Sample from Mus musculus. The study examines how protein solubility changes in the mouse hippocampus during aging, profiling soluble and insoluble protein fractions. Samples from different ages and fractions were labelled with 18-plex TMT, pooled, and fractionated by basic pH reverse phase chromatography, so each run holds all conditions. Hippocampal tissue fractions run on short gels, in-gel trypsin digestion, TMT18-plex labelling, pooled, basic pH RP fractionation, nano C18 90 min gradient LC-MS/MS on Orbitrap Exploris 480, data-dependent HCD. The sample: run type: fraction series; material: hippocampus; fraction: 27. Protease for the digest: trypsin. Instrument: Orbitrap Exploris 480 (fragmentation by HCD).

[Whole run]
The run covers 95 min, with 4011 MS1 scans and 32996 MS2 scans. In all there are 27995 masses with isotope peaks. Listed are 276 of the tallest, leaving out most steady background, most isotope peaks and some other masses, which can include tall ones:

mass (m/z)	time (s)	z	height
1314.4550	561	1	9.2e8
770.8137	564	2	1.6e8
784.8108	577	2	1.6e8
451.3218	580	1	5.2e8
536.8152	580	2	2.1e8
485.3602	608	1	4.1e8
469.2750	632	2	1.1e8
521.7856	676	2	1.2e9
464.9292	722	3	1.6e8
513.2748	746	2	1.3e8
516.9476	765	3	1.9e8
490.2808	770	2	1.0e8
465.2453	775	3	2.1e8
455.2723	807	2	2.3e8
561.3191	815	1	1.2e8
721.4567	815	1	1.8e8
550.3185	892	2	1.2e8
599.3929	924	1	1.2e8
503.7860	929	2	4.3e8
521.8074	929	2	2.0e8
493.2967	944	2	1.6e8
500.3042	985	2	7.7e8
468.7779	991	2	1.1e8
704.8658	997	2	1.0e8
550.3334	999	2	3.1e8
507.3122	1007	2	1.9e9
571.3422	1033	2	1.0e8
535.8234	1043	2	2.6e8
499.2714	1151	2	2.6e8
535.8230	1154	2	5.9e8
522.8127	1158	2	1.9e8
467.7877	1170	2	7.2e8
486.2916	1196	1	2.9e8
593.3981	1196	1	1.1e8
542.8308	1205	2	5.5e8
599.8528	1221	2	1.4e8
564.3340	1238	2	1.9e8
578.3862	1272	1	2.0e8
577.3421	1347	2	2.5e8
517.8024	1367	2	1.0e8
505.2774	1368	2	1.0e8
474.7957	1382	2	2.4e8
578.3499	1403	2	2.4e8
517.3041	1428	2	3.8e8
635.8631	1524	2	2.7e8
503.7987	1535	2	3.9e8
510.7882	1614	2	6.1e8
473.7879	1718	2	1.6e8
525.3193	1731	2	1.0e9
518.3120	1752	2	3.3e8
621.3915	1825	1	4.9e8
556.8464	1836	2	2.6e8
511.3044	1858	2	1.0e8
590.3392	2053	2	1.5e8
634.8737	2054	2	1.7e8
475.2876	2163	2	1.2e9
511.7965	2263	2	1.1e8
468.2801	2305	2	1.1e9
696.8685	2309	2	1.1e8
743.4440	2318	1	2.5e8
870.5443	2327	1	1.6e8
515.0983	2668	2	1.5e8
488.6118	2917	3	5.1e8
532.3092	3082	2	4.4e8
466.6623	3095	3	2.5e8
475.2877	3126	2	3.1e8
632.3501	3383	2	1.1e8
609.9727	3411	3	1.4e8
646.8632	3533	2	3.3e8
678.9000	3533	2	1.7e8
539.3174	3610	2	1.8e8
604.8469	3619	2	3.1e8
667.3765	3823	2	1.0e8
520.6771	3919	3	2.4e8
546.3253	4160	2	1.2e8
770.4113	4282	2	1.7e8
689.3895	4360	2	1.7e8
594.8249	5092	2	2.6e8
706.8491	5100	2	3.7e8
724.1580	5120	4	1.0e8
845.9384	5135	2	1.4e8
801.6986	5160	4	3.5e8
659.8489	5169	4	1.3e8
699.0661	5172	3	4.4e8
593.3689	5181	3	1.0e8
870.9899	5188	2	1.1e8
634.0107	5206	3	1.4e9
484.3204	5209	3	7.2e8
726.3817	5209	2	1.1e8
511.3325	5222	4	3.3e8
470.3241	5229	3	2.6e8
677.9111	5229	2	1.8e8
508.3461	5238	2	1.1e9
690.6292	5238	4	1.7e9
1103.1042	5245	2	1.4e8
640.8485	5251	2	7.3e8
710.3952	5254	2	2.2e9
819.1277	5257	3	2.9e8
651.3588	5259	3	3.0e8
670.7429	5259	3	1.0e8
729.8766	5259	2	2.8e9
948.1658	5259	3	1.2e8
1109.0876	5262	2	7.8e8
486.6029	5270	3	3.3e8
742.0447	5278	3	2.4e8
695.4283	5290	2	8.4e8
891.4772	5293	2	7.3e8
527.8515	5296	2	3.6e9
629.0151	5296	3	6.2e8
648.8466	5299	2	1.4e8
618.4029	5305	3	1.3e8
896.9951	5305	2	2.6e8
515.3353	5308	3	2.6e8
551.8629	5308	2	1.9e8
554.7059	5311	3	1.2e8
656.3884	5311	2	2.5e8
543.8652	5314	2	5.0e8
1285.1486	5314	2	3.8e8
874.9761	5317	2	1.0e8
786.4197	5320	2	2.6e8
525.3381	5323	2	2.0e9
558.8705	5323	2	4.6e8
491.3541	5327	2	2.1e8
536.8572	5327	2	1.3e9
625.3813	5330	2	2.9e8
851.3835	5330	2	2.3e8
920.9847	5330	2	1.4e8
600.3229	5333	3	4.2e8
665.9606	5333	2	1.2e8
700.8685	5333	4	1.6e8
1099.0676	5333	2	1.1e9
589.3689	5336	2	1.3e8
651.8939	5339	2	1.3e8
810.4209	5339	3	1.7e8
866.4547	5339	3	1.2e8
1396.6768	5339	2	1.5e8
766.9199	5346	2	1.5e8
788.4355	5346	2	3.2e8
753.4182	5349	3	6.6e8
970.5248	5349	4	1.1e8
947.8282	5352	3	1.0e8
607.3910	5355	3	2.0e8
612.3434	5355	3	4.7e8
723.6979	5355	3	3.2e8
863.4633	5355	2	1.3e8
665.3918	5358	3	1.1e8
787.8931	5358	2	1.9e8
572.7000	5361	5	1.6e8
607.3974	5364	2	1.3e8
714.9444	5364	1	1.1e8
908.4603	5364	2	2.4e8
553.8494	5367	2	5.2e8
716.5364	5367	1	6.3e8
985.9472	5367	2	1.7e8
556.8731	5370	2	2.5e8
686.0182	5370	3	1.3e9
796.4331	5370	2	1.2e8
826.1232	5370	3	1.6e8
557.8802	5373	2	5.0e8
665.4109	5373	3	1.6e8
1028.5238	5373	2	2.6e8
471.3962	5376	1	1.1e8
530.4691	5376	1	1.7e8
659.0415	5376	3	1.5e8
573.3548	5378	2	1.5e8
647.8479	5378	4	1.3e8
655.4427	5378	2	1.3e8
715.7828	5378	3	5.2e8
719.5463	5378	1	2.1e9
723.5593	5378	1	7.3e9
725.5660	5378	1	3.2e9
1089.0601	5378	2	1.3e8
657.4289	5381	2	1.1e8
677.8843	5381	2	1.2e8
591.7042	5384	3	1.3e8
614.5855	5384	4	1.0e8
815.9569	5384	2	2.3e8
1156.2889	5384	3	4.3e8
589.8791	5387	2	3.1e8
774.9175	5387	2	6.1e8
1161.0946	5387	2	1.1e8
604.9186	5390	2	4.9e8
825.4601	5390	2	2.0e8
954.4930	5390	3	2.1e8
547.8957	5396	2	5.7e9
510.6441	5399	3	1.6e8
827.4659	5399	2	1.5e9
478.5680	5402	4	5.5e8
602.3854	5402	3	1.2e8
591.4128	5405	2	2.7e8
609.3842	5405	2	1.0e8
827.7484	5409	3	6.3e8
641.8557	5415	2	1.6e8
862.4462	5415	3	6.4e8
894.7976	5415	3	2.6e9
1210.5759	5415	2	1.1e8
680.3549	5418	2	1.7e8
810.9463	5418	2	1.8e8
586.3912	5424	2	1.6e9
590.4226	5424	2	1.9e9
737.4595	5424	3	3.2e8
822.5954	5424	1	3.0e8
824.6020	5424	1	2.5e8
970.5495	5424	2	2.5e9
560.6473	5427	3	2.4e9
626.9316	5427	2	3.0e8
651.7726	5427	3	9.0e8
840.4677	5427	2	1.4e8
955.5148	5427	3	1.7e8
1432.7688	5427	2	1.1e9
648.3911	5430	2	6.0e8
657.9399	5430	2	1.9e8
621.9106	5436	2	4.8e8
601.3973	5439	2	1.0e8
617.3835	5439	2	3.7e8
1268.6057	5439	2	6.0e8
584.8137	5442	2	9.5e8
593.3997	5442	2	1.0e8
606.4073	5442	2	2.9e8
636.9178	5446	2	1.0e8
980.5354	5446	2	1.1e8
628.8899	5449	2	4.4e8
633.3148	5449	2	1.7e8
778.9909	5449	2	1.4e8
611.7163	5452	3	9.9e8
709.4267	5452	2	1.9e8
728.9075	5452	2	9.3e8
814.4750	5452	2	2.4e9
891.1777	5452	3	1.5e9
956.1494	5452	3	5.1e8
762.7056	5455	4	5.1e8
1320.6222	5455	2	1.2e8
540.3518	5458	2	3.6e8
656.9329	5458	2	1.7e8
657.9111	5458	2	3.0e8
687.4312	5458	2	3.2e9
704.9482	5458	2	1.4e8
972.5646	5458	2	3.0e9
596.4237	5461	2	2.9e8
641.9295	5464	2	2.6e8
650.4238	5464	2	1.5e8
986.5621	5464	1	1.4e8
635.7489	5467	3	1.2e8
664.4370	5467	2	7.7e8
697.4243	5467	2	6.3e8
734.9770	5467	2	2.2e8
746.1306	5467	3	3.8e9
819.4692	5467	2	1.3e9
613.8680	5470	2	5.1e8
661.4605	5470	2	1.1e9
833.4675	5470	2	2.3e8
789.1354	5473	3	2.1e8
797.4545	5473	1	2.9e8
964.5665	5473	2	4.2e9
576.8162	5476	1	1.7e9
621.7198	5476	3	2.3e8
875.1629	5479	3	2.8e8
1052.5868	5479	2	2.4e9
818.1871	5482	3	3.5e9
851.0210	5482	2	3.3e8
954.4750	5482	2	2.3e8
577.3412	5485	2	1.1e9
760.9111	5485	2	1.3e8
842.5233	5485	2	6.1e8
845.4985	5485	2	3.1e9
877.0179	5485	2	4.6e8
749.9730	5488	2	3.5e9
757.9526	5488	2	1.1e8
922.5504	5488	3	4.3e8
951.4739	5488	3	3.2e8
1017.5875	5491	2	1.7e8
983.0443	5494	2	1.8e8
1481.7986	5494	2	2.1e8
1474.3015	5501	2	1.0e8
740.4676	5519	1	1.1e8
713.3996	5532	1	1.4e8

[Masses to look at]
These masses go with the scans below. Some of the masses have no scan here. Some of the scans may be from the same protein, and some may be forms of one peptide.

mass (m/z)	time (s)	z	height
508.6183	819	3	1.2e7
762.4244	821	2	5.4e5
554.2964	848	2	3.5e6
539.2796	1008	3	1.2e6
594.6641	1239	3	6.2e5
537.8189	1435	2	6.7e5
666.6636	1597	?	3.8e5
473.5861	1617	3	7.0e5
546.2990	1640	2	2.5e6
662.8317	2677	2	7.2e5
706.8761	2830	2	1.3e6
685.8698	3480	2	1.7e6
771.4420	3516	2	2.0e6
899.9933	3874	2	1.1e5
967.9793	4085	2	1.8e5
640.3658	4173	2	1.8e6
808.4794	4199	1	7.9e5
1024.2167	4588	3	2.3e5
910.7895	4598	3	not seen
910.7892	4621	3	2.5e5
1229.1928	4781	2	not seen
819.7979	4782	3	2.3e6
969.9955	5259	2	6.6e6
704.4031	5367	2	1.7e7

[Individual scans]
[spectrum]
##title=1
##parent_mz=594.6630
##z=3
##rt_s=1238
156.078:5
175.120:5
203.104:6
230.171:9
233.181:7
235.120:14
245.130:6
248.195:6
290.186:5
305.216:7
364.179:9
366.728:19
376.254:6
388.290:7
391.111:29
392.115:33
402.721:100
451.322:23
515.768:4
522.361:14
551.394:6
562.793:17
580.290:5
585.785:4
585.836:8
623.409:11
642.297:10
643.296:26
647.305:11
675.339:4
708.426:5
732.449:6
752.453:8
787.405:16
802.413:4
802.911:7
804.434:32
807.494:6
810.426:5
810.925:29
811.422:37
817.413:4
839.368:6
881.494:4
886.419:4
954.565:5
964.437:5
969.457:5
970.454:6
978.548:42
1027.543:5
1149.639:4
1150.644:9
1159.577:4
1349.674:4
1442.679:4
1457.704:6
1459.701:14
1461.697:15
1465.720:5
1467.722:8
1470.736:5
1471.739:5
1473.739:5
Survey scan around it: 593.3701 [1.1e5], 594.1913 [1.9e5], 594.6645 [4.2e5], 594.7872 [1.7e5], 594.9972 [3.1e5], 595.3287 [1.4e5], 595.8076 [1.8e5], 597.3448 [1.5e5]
Peaks accounted for: 451.322 [y1 +K(+304.21)], 522.361 [y2 +A], 623.409 [y3 +T], 752.453 [y4 +E], 881.494 [y5 +E], 978.548 [y6 +P], 804.434 [b4], 402.721 [b4^2+], 515.768 [b6^2+ +PE], 1159.577 [b7 +E], 580.290 [b7^2+], 787.405 [b4-NH3], 305.216 [tag ion]
Match: (+304.21)-NRNDPEETAK(+304.21)
Reliability: confident
Runners-up: none in contention
Source protein: Major vault protein (Mvp, Q9EQK5)

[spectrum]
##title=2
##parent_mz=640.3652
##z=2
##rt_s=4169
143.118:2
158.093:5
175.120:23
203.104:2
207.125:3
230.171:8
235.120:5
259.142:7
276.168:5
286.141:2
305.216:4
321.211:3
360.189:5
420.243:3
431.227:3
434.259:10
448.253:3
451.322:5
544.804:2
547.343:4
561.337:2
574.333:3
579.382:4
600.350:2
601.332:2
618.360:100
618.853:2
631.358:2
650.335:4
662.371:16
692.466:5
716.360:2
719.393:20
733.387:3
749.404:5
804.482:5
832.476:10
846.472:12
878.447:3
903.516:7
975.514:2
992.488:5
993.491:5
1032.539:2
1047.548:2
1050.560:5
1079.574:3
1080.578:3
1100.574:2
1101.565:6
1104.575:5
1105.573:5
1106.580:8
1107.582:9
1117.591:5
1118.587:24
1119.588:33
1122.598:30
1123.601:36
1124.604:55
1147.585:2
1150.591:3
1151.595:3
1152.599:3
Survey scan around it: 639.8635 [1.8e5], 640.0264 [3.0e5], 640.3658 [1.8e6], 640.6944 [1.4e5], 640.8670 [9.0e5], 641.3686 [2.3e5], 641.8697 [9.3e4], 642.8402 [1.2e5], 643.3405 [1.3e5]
Peaks accounted for: 175.120 [y1 +R], 276.168 [y2 +T], 448.253 [y4 +AT], 561.337 [y5 +I], 618.360 [y6 +G], 733.387 [y7 +D], 846.472 [y8 +I], 434.259 [b1 +(+304.21)-E], 547.343 [b2 +I], 662.371 [b3 +D], 719.393 [b4 +G], 832.476 [b5 +I], 903.516 [b6 +A], 158.093 [y1-NH3], 259.142 [y2-NH3], 360.189 [y3-NH3], 431.227 [y4-NH3], 600.350 [y6-H2O], 601.332 [y6-NH3], 716.360 [y7-NH3], 804.482 [a5], 631.358 [parent-H2O^2+], 203.104 [internal TT], 286.141 [internal IDG], 305.216 [tag ion]
Match: (+304.21)-EIDGIATTR
Reliability: confident
Runners-up: none in contention
Source protein: Receptor-type tyrosine-protein phosphatase delta (Ptprd, Q64487)

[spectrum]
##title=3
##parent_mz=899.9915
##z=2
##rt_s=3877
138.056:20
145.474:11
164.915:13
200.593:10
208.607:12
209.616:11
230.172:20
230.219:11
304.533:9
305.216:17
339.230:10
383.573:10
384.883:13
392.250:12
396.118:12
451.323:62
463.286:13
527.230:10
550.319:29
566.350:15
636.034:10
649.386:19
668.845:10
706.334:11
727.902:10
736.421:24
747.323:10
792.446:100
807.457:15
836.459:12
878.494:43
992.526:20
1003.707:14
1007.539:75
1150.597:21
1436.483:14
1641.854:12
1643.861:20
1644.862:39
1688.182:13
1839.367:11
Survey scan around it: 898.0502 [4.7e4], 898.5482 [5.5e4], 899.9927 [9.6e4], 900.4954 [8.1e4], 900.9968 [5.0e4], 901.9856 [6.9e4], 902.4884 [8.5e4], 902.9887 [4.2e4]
Peaks accounted for: 451.323 [y1 +K(+304.21)], 566.350 [y2 +D], 792.446 [y4 +PE], 992.526 [y6 +AE], 1150.597 [y8 +SA], 392.250 [b1 +(+304.21)-S], 463.286 [b2 +A], 550.319 [b3 +S], 649.386 [b4 +V], 736.421 [b5 +S], 807.457 [b6 +A], 878.494 [b7 +A], 1007.539 [b8 +E], 305.216 [tag ion]
Match: (+304.21)-SASVSAAEPEDK(+304.21)
Reliability: confident
Runners-up: none in contention
Source protein: Intermembrane lipid transfer protein VPS13A (Vps13a, Q5H8C4)

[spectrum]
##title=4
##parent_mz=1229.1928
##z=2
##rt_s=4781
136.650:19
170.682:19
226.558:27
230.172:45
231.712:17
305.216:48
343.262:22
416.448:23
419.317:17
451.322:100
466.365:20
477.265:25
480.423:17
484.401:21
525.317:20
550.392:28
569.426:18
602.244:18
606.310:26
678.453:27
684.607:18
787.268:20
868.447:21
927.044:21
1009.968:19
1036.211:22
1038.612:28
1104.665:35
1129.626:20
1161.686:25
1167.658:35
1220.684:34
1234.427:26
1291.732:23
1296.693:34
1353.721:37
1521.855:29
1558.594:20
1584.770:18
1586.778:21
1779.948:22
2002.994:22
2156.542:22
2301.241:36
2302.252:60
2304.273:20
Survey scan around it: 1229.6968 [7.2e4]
Peaks accounted for: 451.322 [y1 +K(+304.21)], 550.392 [y2 +V], 678.453 [y3 +Q], 1104.665 [y7], 1161.686 [y8 +G], 477.265 [b2 +(+304.21)-GD], 606.310 [b3 +E], 1038.612 [b4 +K(+304.21)], 1167.658 [b5 +E], 1296.693 [b6 +E], 1353.721 [b7 +G], 1779.948 [b11], 1220.684 [parent-NH3^2+], 305.216 [tag ion]
Match: (+304.21)-GDEK(+304.21)EEGPVTEQVK(+304.21)
Reliability: confident
Runners-up: none in contention
Source protein: Ataxin-2-like protein (Atxn2l, Q7TQH0)

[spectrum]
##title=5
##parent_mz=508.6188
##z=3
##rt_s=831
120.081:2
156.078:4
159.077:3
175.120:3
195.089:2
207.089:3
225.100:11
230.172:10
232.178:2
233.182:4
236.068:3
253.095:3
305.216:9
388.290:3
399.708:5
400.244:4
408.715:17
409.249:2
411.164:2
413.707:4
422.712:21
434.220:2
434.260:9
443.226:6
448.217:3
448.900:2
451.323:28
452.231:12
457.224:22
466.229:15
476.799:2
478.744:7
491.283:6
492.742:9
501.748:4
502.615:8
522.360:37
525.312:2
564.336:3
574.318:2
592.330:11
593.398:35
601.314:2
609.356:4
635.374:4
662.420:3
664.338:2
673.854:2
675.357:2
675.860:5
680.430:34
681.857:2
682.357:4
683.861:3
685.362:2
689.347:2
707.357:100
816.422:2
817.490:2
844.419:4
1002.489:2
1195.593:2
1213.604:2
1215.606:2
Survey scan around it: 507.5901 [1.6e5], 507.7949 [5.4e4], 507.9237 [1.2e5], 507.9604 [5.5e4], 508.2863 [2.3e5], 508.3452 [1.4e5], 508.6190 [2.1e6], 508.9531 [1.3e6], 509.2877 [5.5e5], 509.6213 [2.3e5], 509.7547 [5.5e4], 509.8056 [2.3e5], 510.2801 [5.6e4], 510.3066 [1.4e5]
Peaks accounted for: 451.323 [y1 +K(+304.21)], 522.360 [y2 +A], 593.398 [y3 +A], 680.430 [y4 +S], 817.490 [y5 +H], 409.249 [y5^2+], 434.260 [b1 +(+304.21)-E], 491.283 [b2 +G], 592.330 [b3 +T], 707.357 [b4 +D], 844.419 [b5 +H], 422.712 [b5^2+], 466.229 [b6^2+ +S], 1002.489 [b7 +A], 501.748 [b7^2+], 662.420 [y4-H2O], 400.244 [y5-H2O^2+], 574.318 [b3-H2O], 689.347 [b4-H2O], 413.707 [b5-H2O^2+], 457.224 [b6-H2O^2+], 492.742 [b7-H2O^2+], 564.336 [a3], 816.422 [a5], 502.615 [parent-H2O^3+], 159.077 [internal GT], 207.089 [internal HS-H2O], 225.100 [internal HS], 253.095 [internal DH], 411.164 [internal GTDH], 305.216 [tag ion]
Match: (+304.21)-EGTDHSAAK(+304.21)
Reliability: confident
Runners-up: none in contention
Source protein: Metabotropic glycine receptor (Gpr158, Q8C419)

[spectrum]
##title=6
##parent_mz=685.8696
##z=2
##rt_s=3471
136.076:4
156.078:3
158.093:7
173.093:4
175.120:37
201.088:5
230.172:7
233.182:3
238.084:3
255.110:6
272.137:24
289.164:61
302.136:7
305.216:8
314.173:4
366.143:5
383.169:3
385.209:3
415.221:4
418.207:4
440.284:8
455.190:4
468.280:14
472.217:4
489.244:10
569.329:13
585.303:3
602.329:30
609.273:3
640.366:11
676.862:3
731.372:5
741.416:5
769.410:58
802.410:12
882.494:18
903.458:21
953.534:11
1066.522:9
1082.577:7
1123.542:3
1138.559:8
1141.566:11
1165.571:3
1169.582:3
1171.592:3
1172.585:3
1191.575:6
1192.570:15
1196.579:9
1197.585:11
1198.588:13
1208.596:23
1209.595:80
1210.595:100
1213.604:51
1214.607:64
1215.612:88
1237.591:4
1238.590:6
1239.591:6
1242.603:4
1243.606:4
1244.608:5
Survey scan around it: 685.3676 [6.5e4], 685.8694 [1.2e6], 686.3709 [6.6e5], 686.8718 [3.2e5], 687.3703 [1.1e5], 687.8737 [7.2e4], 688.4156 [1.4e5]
Peaks accounted for: 175.120 [y1 +R], 289.164 [y2 +N], 418.207 [y3 +E], 489.244 [y4 +A], 602.329 [y5 +I], 731.372 [y6 +E], 802.410 [y7 +A], 903.458 [y8 +T], 468.280 [b1 +(+304.21)-Y], 569.329 [b2 +T], 640.366 [b3 +A], 769.410 [b4 +E], 882.494 [b5 +I], 953.534 [b6 +A], 1082.577 [b7 +E], 158.093 [y1-NH3], 272.137 [y2-NH3], 472.217 [y4-NH3], 585.303 [y5-NH3], 440.284 [a1], 741.416 [a4], 676.862 [parent-H2O^2+], 302.136 [internal TAE], 314.173 [internal AEI], 385.209 [internal AEIA], 415.221 [internal TAEI], 136.076 [imm. Y], 305.216 [tag ion]
Match: (+304.21)-YTAEIAENR
Reliability: confident
Runners-up: none in contention
Source protein: Receptor-type tyrosine-protein phosphatase eta (Ptprj, Q64455)

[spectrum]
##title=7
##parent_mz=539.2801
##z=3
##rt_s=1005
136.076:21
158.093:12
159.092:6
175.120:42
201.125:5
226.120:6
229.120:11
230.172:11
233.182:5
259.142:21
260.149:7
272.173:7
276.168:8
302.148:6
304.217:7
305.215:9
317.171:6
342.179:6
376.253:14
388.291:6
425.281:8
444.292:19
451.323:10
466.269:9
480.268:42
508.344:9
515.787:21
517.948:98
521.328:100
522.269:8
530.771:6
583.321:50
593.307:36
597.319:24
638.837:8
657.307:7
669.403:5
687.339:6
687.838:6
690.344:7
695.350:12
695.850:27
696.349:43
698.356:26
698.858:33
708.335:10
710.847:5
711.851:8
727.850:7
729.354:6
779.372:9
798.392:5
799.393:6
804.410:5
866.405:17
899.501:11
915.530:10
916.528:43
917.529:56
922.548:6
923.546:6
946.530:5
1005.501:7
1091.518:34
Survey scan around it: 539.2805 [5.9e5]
Peaks accounted for: 175.120 [y1 +R], 276.168 [y2 +T], 657.307 [y5 +AYM(+15.99)], 480.268 [b6^2+], 515.787 [b7^2+ +A], 597.319 [b8^2+ +Y], 158.093 [y1-NH3], 259.142 [y2-NH3], 522.269 [y4-CH4SO], 593.307 [y5-CH4SO], 708.335 [y6-CH4SO], 779.372 [y7-CH4SO], 866.405 [y8-CH4SO], 1091.518 [y10-CH4SO], 669.403 [b3-NH3], 517.948 [parent-CH4SO^3+], 136.076 [imm. Y], 305.215 [tag ion]
Match: (+304.21)-RPQSADAYM(+15.99)TR
Reliability: confident
Runners-up: none in contention
Source protein: WD repeat-containing protein 47 (Wdr47, Q8CGF6)

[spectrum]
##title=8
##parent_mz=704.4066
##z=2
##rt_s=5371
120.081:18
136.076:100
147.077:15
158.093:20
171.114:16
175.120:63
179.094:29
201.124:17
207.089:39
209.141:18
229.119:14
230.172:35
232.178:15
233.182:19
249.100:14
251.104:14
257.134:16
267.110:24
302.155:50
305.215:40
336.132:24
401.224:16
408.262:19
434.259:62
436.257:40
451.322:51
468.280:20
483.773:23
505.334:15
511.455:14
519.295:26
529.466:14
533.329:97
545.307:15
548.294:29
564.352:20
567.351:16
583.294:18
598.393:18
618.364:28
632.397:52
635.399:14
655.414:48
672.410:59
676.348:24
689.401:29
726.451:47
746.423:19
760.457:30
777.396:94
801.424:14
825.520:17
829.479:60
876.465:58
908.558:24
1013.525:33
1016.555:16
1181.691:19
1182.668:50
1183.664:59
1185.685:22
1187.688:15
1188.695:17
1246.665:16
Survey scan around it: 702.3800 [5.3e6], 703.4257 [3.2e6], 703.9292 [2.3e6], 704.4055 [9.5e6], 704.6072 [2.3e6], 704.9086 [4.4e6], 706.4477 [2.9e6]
Peaks accounted for: 451.322 [y1 +K(+304.21)], 598.393 [y2 +F], 655.414 [y3 +G], 726.451 [y4 +A], 825.520 [y5 +V], 436.257 [b1 +(+304.21)-M], 583.294 [b2 +M(+15.99)], 908.558 [y6-CH4SO], 519.295 [b2-CH4SO], 618.364 [b3-CH4SO], 689.401 [b4-CH4SO], 746.423 [b5-CH4SO], 408.262 [a1], 672.410 [parent-CH4SO^2+], 120.081 [imm. F], 305.215 [tag ion]
Match: (+304.21)-MM(+15.99)VAGFK(+304.21)
Reliability: probable
Runners-up: none in contention
Source protein: Heterogeneous nuclear ribonucleoprotein U (Hnrnpu, Q8VEK3)

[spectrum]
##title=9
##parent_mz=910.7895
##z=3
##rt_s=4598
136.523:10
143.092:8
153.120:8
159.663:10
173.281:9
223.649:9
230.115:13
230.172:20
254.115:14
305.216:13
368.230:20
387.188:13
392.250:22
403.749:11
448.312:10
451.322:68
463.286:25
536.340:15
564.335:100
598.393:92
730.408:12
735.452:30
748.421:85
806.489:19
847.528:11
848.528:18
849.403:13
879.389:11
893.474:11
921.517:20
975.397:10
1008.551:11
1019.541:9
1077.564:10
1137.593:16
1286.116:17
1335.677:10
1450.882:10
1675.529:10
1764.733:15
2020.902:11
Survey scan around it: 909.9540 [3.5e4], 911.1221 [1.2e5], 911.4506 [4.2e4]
Peaks accounted for: 451.322 [y1 +K(+304.21)], 598.393 [y2 +F], 735.452 [y3 +H], 368.230 [y3^2+], 806.489 [y4 +A], 403.749 [y4^2+], 921.517 [y5 +D], 1008.551 [y6 +S], 1137.593 [y7 +E], 392.250 [b1 +(+304.21)-S], 463.286 [b2 +A], 564.335 [b3 +T], 748.421 [b5 +PS], 1019.541 [b8 +PSS], 1335.677 [b11 +STQ], 730.408 [b5-H2O], 536.340 [a3], 230.115 [internal TQ], 305.216 [tag ion]
Match: (+304.21)-SATPSPSSSTQEEESDAHFK(+304.21)
Reliability: confident
Runners-up: none in contention
Source protein: TOX high mobility group box family member 2 (Tox2, A2A472)

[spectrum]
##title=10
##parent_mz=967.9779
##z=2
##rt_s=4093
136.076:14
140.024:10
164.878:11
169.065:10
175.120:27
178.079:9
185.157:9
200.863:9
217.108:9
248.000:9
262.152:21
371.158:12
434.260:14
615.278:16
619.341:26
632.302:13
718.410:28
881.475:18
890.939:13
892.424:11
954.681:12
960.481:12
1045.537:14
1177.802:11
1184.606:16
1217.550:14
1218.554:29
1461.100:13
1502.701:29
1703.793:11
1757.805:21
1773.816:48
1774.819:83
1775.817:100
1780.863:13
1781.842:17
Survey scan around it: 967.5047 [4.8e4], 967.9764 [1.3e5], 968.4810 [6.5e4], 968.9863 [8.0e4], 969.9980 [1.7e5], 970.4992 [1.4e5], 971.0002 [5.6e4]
Peaks accounted for: 175.120 [y1 +R], 262.152 [y2 +S], 632.302 [y6], 1217.550 [y11], 434.260 [b1 +(+304.21)-E], 619.341 [b3 +AN], 718.410 [b4 +V], 881.475 [b5 +Y], 615.278 [y6-NH3], 1184.606 [b8-H2O], 371.158 [internal PSGE], 136.076 [imm. Y]
Match: (+304.21)-EANVYYASTPSGESR
Reliability: confident
Runners-up: none in contention
Source protein: Serine/threonine-protein kinase RIO1 (Riok1, Q922Q2)

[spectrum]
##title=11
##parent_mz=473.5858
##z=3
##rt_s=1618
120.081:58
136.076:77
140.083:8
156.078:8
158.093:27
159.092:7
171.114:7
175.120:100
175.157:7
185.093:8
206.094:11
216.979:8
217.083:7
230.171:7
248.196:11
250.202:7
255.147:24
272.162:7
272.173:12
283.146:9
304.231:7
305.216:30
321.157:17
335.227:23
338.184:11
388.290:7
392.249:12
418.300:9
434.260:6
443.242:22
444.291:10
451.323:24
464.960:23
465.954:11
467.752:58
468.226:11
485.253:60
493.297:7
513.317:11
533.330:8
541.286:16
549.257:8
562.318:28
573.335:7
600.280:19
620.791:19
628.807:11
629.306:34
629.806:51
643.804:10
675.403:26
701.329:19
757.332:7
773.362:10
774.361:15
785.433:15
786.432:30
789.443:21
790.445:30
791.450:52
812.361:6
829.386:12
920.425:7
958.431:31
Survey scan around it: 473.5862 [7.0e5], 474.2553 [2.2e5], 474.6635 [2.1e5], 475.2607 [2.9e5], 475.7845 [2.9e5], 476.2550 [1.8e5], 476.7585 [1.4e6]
Peaks accounted for: 175.120 [y1 +R], 338.184 [y2 +Y], 485.253 [y3 +F], 600.280 [y4 +D], 701.329 [y5 +T], 829.386 [y6 +Q], 958.431 [y7 +E], 467.752 [b5^2+], 541.286 [b6^2+ +F], 158.093 [y1-NH3], 321.157 [y2-NH3], 468.226 [y3-NH3], 812.361 [y6-NH3], 573.335 [b2-NH3], 217.083 [internal TD], 120.081 [imm. F], 136.076 [imm. Y], 305.216 [tag ion]
Match: (+304.21)-REQTDFYR
Reliability: confident
Runners-up: none in contention
Source protein: Chromodomain-helicase-DNA-binding protein 8 (Chd8, Q09XV5)

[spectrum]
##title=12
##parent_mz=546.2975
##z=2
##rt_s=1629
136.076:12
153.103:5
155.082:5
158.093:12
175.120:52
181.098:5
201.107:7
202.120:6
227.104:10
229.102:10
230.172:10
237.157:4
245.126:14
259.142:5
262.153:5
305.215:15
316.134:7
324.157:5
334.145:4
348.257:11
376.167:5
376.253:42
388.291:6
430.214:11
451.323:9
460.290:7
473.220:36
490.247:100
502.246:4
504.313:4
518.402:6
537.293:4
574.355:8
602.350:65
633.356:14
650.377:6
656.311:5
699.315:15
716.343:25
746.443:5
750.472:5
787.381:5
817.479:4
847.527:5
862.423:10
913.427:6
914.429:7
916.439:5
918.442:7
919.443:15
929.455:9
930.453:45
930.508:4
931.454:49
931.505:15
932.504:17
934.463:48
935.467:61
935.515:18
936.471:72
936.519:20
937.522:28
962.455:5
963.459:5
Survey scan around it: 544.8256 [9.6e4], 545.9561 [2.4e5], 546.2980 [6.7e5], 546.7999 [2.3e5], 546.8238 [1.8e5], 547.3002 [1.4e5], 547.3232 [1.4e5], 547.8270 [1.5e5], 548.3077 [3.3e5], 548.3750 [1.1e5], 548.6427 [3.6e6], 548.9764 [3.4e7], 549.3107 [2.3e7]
Peaks accounted for: 175.120 [y1 +R], 262.153 [y2 +S], 490.247 [y4 +PM], 716.343 [y6 +PE], 376.253 [b1 +(+304.21)-A], 602.350 [b3 +PE], 158.093 [y1-NH3], 245.126 [y2-NH3], 376.167 [y3-NH3], 473.220 [y4-NH3], 699.315 [y6-NH3], 348.257 [a1], 574.355 [a3], 537.293 [parent-H2O^2+], 316.134 [internal PMS], 324.157 [internal PEP], 305.215 [tag ion]
Match: (+304.21)-APEPMSR
Reliability: probable
Runners-up: none in contention
Source protein: Septin-9 (Septin9, Q80UG5)
Looks chimeric with: (+304.21)-AQELATR (2+, m/z 546.82): 460.290 [y4], 504.313 [b2], 633.356 [b3], 746.443 [b4], 817.479 [b5]

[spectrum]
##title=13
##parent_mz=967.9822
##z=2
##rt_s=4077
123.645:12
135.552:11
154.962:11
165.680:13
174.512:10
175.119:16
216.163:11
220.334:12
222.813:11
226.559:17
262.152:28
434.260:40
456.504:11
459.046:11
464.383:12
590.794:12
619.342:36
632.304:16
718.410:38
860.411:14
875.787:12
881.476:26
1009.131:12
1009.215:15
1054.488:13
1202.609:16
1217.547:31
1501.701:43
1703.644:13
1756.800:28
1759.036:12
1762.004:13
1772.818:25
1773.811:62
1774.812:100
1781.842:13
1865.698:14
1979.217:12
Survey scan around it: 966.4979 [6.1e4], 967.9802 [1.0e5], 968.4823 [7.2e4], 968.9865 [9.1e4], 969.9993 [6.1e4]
The same precursor as scan 10 and at about the same time. Shared peaks include scan 10's b1, b3, b4, b5, y1, y2, y6 and y11.
Peaks accounted for: 175.119 [y1 +R], 262.152 [y2 +S], 632.304 [y6], 1054.488 [y10], 1217.547 [y11 +Y], 1501.701 [y14 +ANV], 434.260 [b1 +(+304.21)-E], 619.342 [b3 +AN], 718.410 [b4 +V], 881.476 [b5 +Y], 1202.609 [b8 +YAS]
Match: (+304.21)-EANVYYASTPSGESR
Reliability: confident
Runners-up: none in contention
Source protein: Serine/threonine-protein kinase RIO1 (Riok1, Q922Q2)

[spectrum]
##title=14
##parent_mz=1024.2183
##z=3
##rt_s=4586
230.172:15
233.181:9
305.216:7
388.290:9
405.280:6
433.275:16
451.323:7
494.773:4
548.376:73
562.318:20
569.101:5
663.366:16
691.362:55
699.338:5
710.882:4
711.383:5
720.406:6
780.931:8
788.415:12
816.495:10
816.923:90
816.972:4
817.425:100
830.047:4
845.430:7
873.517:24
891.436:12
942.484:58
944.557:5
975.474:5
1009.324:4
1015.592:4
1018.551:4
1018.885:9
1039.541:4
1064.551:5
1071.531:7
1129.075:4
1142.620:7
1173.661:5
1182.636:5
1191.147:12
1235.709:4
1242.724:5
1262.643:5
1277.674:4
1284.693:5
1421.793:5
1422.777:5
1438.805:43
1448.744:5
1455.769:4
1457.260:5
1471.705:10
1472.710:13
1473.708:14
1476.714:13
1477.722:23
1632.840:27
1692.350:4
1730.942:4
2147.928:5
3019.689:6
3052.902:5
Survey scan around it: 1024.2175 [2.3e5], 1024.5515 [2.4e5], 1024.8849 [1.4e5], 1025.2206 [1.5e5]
Peaks accounted for: 451.323 [y1 +K(+304.21)], 548.376 [y2 +P], 816.495 [y5 +PGN], 873.517 [y6 +G], 944.557 [y7 +A], 1015.592 [y8 +A], 1173.661 [y10 +SA], 1438.805 [y13 +PPA], 433.275 [b1 +(+304.21)-Q], 562.318 [b2 +E], 691.362 [b3 +E], 788.415 [b4 +P], 1039.541 [b7 +PPG], 710.882 [b10^2+ +PQR], 1632.840 [b12 +PD], 816.923 [b12^2+], 405.280 [a1], 663.366 [a3], 1018.551 [parent-NH3^3+], 305.216 [tag ion], 711.383 [b10^2+ isotope], 817.425 [b12^2+ isotope], 1018.885 [parent-NH3^3+ isotope]
Match: (+304.21)-QEEPPPGPQRPDPPASAAAGPGNPK(+304.21)
Reliability: confident
Runners-up: none in contention
Source protein: Telomerase RNA component interacting RNase (Trir, Q9D735)

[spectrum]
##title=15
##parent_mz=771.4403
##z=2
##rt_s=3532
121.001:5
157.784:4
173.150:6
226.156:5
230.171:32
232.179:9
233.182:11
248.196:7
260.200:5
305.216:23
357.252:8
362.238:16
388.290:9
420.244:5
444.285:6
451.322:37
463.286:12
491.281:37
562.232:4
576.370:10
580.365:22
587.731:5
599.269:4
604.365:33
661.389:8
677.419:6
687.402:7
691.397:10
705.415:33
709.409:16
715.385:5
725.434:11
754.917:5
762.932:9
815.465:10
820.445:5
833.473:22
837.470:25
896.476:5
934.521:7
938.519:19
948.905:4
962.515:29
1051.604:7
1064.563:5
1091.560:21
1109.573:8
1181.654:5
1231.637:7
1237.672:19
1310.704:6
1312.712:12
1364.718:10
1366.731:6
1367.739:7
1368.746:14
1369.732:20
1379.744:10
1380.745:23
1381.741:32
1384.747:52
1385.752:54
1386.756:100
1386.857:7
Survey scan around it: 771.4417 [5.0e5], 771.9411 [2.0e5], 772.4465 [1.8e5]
Peaks accounted for: 451.322 [y1 +K(+304.21)], 580.365 [y2 +E], 709.409 [y3 +E], 837.470 [y4 +Q], 938.519 [y5 +T], 1051.604 [y6 +L], 362.238 [b1 +(+304.21)-G], 491.281 [b2 +E], 604.365 [b3 +L], 705.415 [b4 +T], 833.473 [b5 +Q], 962.515 [b6 +E], 1091.560 [b7 +E], 691.397 [y3-H2O], 820.445 [y4-NH3], 687.402 [b4-H2O], 815.465 [b5-H2O], 463.286 [a2], 576.370 [a3], 677.419 [a4], 934.521 [a6], 762.932 [parent-NH3^2+], 305.216 [tag ion]
Match: (+304.21)-GELTQEEK(+304.21)
Reliability: confident
Runners-up: none in contention
Source protein: Ankyrin repeat and MYND domain-containing protein 2 (Ankmy2, Q3TPE9)

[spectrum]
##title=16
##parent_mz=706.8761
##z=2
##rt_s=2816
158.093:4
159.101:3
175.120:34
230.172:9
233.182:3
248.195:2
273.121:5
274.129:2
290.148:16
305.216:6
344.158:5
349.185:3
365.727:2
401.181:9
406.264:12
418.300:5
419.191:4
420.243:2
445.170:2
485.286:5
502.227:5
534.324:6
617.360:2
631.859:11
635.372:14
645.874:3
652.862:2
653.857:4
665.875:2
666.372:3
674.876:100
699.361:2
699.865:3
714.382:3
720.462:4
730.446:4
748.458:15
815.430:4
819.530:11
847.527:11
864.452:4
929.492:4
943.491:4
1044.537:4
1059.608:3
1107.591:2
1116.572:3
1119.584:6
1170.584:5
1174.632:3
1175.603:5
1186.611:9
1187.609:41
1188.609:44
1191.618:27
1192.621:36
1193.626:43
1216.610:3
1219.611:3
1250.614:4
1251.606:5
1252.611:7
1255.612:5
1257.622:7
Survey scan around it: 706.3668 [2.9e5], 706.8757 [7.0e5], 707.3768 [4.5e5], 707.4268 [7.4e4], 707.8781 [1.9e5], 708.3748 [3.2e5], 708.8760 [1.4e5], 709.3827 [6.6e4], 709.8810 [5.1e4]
Peaks accounted for: 175.120 [y1 +R], 290.148 [y2 +D], 419.191 [y3 +E], 406.264 [b1 +(+304.21)-T], 534.324 [b2 +Q], 635.372 [b3 +T], 748.458 [b4 +L], 847.527 [b5 +V], 158.093 [y1-NH3], 273.121 [y2-NH3], 401.181 [y3-H2O], 502.227 [y4-CH4SO], 714.382 [y6-CH4SO], 815.430 [y7-CH4SO], 943.491 [y8-CH4SO], 617.360 [b3-H2O], 730.446 [b4-H2O], 1059.608 [b7-CH4SO], 1174.632 [b8-CH4SO], 720.462 [a4], 819.530 [a5], 674.876 [parent-CH4SO^2+], 305.216 [tag ion]
Match: (+304.21)-TQTLVM(+15.99)EDR
Reliability: confident
Runners-up: none in contention
Source protein: Metabotropic glycine receptor (Gpr158, Q8C419)

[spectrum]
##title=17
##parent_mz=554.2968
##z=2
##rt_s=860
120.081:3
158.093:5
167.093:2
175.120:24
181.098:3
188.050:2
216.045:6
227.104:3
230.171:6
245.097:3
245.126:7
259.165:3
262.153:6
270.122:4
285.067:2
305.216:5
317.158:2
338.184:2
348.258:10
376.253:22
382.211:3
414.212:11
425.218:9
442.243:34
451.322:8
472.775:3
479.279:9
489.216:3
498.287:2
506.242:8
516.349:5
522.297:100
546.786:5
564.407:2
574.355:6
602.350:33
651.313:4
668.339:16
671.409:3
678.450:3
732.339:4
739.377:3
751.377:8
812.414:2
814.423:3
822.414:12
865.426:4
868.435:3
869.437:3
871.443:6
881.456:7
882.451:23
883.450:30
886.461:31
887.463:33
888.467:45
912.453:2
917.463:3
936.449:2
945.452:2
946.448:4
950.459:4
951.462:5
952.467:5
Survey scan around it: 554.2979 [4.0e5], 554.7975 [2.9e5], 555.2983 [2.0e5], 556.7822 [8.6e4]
Relative to scan 12, the neutral mass is about 16.00 Da heavier. Recurring here: that scan's b1, b3, y1 and y2. Moved by the same mass: scan 12's y4 to 506.242, y6 to 732.339.
Peaks accounted for: 175.120 [y1 +R], 262.153 [y2 +S], 506.242 [y4 +PM(+15.99)], 732.339 [y6 +PE], 376.253 [b1 +(+304.21)-A], 602.350 [b3 +PE], 158.093 [y1-NH3], 245.126 [y2-NH3], 442.243 [y4-CH4SO], 489.216 [y4-NH3], 668.339 [y6-CH4SO], 348.258 [a1], 574.355 [a3], 522.297 [parent-CH4SO^2+], 305.216 [tag ion]
Match: (+304.21)-APEPM(+15.99)SR
Reliability: confident
Runners-up: none in contention
Source protein: Septin-9 (Septin9, Q80UG5)

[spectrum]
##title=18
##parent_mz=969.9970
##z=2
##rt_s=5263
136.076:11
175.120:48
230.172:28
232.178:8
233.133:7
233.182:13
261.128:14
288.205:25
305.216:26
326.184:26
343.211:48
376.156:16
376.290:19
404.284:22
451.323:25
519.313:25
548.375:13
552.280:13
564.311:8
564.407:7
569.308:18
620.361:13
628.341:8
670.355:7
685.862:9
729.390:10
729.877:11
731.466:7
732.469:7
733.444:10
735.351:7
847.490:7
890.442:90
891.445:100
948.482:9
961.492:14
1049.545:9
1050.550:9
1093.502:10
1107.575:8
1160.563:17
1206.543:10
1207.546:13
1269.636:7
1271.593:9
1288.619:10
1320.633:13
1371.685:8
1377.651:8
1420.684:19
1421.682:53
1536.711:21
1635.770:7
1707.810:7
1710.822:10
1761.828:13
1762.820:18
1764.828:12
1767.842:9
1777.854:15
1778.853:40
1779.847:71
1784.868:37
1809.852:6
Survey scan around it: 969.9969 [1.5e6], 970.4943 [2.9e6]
Peaks accounted for: 175.120 [y1 +R], 343.211 [y3 +PA], 569.308 [y5 +PE], 670.355 [y6 +T], 890.442 [y8 +GY], 1206.543 [y11 +NSD], 1420.684 [y13 +TL], 404.284 [b1 +(+304.21)-V], 519.313 [b2 +D], 620.361 [b3 +T], 733.444 [b4 +L], 847.490 [b5 +N], 1049.545 [b7 +SD], 1269.636 [b9 +GY], 326.184 [y3-NH3], 552.280 [y5-NH3], 376.290 [a1], 136.076 [imm. Y], 305.216 [tag ion], 891.445 [y8 isotope], 1050.550 [b7 isotope], 1207.546 [y11 isotope]
Match: (+304.21)-VDTLNSDGYTPEPAR
Reliability: confident
Runners-up: none in contention
Source protein: Tyrosine-protein kinase ZAP-70 (Zap70, P43404)

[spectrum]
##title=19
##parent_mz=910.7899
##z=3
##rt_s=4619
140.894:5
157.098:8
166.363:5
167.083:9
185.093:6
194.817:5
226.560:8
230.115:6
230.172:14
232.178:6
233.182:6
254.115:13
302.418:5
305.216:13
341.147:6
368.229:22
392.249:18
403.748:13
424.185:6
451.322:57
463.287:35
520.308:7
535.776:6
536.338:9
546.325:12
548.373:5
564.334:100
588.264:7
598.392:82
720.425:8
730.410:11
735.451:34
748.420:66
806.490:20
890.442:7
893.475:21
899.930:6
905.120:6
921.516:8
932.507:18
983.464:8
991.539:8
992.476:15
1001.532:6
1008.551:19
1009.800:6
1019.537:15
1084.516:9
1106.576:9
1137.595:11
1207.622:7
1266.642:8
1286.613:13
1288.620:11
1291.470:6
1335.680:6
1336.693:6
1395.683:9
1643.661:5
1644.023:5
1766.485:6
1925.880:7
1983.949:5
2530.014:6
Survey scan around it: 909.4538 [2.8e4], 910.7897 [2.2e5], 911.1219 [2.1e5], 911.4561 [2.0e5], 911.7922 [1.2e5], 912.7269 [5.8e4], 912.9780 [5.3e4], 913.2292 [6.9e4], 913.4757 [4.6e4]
Same precursor as scan 9 and at about the same time. Shared peaks include scan 9's y2, y3, y3^2+, y4, y4^2+, y5, y6 and y7.
Peaks accounted for: 451.322 [y1 +K(+304.21)], 598.392 [y2 +F], 735.451 [y3 +H], 368.229 [y3^2+], 806.490 [y4 +A], 403.748 [y4^2+], 921.516 [y5 +D], 1008.551 [y6 +S], 1137.595 [y7 +E], 1266.642 [y8 +E], 1395.683 [y9 +E], 899.930 [y13^2+], 392.249 [b1 +(+304.21)-S], 463.287 [b2 +A], 564.334 [b3 +T], 748.420 [b5 +PS], 932.507 [b7 +PS], 1019.537 [b8 +S], 1106.576 [b9 +S], 1207.622 [b10 +T], 1335.680 [b11 +Q], 983.464 [y15-NH3^2+], 546.325 [b3-H2O], 730.410 [b5-H2O], 1001.532 [b8-H2O], 536.338 [a3], 720.425 [a5], 991.539 [a8], 905.120 [parent-NH3^3+], 157.098 [internal PS-CO], 167.083 [internal PS-H2O], 185.093 [internal PS], 230.115 [internal TQ], 588.264 [internal PSSSTQ], 305.216 [tag ion], 1336.693 [b11 isotope]
Match: (+304.21)-SATPSPSSSTQEEESDAHFK(+304.21)
Reliability: confident
Runners-up: none in contention
Source protein: TOX high mobility group box family member 2 (Tox2, A2A472)

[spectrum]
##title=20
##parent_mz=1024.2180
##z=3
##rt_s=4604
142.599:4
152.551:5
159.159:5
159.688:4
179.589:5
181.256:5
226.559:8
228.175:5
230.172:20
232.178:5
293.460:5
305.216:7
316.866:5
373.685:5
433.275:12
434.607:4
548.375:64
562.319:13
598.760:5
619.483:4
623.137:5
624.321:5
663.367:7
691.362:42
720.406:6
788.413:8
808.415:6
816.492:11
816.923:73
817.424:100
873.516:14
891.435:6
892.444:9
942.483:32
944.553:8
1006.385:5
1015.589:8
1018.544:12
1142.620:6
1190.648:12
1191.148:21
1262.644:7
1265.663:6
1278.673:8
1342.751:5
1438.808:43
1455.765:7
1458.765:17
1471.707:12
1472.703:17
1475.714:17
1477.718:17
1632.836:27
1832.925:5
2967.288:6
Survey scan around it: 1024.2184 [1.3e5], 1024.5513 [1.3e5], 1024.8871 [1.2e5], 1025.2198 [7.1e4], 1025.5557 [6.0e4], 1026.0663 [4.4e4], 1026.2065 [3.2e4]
The same precursor as scan 14 and at about the same time. Shared peaks include that scan's b12, b12^2+, y2, y5, y6, y7, y8 and y13.
Peaks accounted for: 548.375 [y2 +PK(+304.21)], 816.492 [y5 +PGN], 873.516 [y6 +G], 944.553 [y7 +A], 1015.589 [y8 +A], 1438.808 [y13], 1190.648 [y22^2+], 433.275 [b1 +(+304.21)-Q], 562.319 [b2 +E], 691.362 [b3 +E], 788.413 [b4 +P], 1632.836 [b12], 816.923 [b12^2+], 808.415 [b12-NH3^2+], 663.367 [a3], 1018.544 [parent-NH3^3+], 305.216 [tag ion], 817.424 [b12^2+ isotope], 1191.148 [y22^2+ isotope]
Match: (+304.21)-QEEPPPGPQRPDPPASAAAGPGNPK(+304.21)
Reliability: probable
Runners-up: none in contention
Source protein: Telomerase RNA component interacting RNase (Trir, Q9D735)

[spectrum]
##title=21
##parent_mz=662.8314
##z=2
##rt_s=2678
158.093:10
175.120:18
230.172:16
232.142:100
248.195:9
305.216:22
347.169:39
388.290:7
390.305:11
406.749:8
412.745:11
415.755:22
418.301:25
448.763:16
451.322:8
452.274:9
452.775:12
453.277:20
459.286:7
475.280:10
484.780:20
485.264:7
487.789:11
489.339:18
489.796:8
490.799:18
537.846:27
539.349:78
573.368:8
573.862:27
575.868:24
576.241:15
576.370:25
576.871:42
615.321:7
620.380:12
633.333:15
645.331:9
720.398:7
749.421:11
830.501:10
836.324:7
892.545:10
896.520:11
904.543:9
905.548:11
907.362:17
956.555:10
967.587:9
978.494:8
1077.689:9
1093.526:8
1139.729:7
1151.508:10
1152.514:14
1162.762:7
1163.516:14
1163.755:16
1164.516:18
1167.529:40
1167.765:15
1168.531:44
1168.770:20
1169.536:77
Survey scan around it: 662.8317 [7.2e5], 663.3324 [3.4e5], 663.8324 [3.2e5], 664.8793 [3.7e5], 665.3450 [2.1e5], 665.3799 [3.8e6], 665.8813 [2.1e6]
Peaks accounted for: 175.120 [y1 +R], 232.142 [y2 +G], 347.169 [y3 +D], 576.241 [y5 +ND], 836.324 [y7 +ME], 907.362 [y8 +A], 418.301 [b1 +(+304.21)-I], 489.339 [b2 +A], 620.380 [b3 +M], 749.421 [b4 +E], 978.494 [b6 +ND], 1093.526 [b7 +D], 158.093 [y1-NH3], 390.305 [a1], 305.216 [tag ion]
Match: (+304.21)-IAMENDDGR
Reliability: confident
Runners-up: none in contention
Source protein: Ataxin-2-like protein (Atxn2l, Q7TQH0)

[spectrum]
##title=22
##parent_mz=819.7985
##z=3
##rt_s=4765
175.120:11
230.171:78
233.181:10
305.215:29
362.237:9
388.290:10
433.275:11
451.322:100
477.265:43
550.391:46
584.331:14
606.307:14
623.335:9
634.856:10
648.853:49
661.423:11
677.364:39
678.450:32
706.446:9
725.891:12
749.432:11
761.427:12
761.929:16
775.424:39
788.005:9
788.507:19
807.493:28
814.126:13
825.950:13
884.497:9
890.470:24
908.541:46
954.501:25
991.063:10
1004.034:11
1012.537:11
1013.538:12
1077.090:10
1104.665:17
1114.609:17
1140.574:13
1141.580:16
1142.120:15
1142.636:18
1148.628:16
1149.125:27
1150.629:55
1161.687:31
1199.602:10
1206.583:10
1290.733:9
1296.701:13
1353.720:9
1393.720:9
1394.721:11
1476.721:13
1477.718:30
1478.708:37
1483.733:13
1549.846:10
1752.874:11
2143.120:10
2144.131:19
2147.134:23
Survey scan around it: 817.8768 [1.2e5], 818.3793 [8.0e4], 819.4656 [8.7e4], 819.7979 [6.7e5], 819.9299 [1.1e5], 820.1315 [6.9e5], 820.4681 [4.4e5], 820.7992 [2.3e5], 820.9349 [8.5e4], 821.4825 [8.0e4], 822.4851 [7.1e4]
The same neutral mass as scan 4, at another charge and at about the same time. Recurring here: scan 4's b3, b6, b7, y1, y2, y3, y7 and y8.
Peaks accounted for: 451.322 [y1 +K(+304.21)], 550.391 [y2 +V], 678.450 [y3 +Q], 807.493 [y4 +E], 908.541 [y5 +T], 1104.665 [y7 +PV], 1161.687 [y8 +G], 1290.733 [y9 +E], 991.063 [y12^2+ +EK(+304.21)E], 362.237 [b1 +(+304.21)-G], 477.265 [b2 +D], 606.307 [b3 +E], 584.331 [b5^2+ +K(+304.21)E], 1296.701 [b6 +E], 648.853 [b6^2+], 1353.720 [b7 +G], 677.364 [b7^2+], 725.891 [b8^2+ +P], 1549.846 [b9 +V], 775.424 [b9^2+], 825.950 [b10^2+ +T], 890.470 [b11^2+ +E], 954.501 [b12^2+ +Q], 1004.034 [b13^2+ +V], 661.423 [y3-NH3], 1150.629 [b5-NH3], 814.126 [parent-NH3^3+], 305.215 [tag ion]
Match: (+304.21)-GDEK(+304.21)EEGPVTEQVK(+304.21)
Reliability: confident
Runners-up: none in contention
Source protein: Ataxin-2-like protein (Atxn2l, Q7TQH0)

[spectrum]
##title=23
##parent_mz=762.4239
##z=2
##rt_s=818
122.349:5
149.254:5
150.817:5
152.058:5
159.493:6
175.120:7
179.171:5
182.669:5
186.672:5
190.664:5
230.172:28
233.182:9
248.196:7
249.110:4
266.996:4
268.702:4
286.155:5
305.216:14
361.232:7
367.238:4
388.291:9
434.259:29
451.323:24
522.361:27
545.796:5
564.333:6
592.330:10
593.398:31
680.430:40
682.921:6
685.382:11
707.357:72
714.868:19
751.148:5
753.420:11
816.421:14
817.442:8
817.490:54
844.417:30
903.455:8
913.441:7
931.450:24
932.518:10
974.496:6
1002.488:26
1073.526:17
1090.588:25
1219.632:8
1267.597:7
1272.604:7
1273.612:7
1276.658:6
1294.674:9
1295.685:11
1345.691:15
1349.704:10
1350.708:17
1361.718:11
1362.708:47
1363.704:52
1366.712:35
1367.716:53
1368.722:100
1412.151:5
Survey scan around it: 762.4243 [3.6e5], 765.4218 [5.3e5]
The same neutral mass as scan 5, in a different charge state and at about the same time. Shared peaks include that scan's b4, b5, b7, y1, y2, y3, y4 and y5.
Peaks accounted for: 451.323 [y1 +K(+304.21)], 522.361 [y2 +A], 593.398 [y3 +A], 680.430 [y4 +S], 817.490 [y5 +H], 932.518 [y6 +D], 1090.588 [y8 +GT], 545.796 [y8^2+], 434.259 [b1 +(+304.21)-E], 592.330 [b3 +GT], 707.357 [b4 +D], 844.417 [b5 +H], 931.450 [b6 +S], 1002.488 [b7 +A], 1073.526 [b8 +A], 913.441 [b6-H2O], 564.333 [a3], 816.421 [a5], 903.455 [a6], 974.496 [a7], 753.420 [parent-H2O^2+], 305.216 [tag ion]
Match: (+304.21)-EGTDHSAAK(+304.21)
Reliability: confident
Runners-up: none in contention
Source protein: Metabotropic glycine receptor (Gpr158, Q8C419)

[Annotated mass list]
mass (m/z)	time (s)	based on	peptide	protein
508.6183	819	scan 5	(+304.21)-EGTDHSAAK(+304.21)	Gpr158
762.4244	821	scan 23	(+304.21)-EGTDHSAAK(+304.21)	Gpr158
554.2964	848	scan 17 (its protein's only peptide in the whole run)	(+304.21)-APEPM(+15.99)SR	Septin9 (rests on one peptide)
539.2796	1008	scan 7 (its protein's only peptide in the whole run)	(+304.21)-RPQSADAYM(+15.99)TR	Wdr47 (rests on one peptide)
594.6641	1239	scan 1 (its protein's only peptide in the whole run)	(+304.21)-NRNDPEETAK(+304.21)	Mvp (rests on one peptide)
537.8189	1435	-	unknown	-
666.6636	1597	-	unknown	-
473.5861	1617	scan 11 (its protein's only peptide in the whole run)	(+304.21)-REQTDFYR	Chd8 (rests on one peptide)
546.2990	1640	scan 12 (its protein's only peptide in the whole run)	(+304.21)-APEPMSR	Septin9 (rests on one peptide)
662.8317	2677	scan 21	(+304.21)-IAMENDDGR	Atxn2l
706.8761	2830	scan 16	(+304.21)-TQTLVM(+15.99)EDR	Gpr158
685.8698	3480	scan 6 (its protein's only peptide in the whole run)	(+304.21)-YTAEIAENR	Ptprj (rests on one peptide)
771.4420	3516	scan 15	(+304.21)-GELTQEEK(+304.21)	Ankmy2
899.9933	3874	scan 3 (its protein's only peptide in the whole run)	(+304.21)-SASVSAAEPEDK(+304.21)	Vps13a (rests on one peptide)
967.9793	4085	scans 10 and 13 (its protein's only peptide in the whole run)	(+304.21)-EANVYYASTPSGESR	Riok1 (rests on one peptide)
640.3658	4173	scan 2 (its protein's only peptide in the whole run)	(+304.21)-EIDGIATTR	Ptprd (rests on one peptide)
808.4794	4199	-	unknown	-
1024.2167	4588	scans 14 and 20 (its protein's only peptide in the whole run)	(+304.21)-QEEPPPGPQRPDPPASAAAGPGNPK(+304.21)	Trir (rests on one peptide)
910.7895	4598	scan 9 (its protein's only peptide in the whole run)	(+304.21)-SATPSPSSSTQEEESDAHFK(+304.21)	Tox2 (rests on one peptide)
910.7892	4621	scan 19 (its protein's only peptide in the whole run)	(+304.21)-SATPSPSSSTQEEESDAHFK(+304.21)	Tox2 (rests on one peptide)
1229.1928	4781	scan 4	(+304.21)-GDEK(+304.21)EEGPVTEQVK(+304.21)	Atxn2l
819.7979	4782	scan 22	(+304.21)-GDEK(+304.21)EEGPVTEQVK(+304.21)	Atxn2l
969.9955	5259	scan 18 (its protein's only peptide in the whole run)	(+304.21)-VDTLNSDGYTPEPAR	Zap70 (rests on one peptide)
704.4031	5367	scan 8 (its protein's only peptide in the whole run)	(+304.21)-MM(+15.99)VAGFK(+304.21)	Hnrnpu (rests on one peptide)

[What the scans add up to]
- Scans 4, 21 and 22: 2 peptides of Ataxin-2-like protein (Atxn2l, Q7TQH0). These scans cover residues 311-319 and 645-658 of its 1049 residues.
- Scans 5, 16 and 23: 2 peptides of Metabotropic glycine receptor (Gpr158, Q8C419). These scans cover residues 775-783 and 920-928 of its 1200 residues.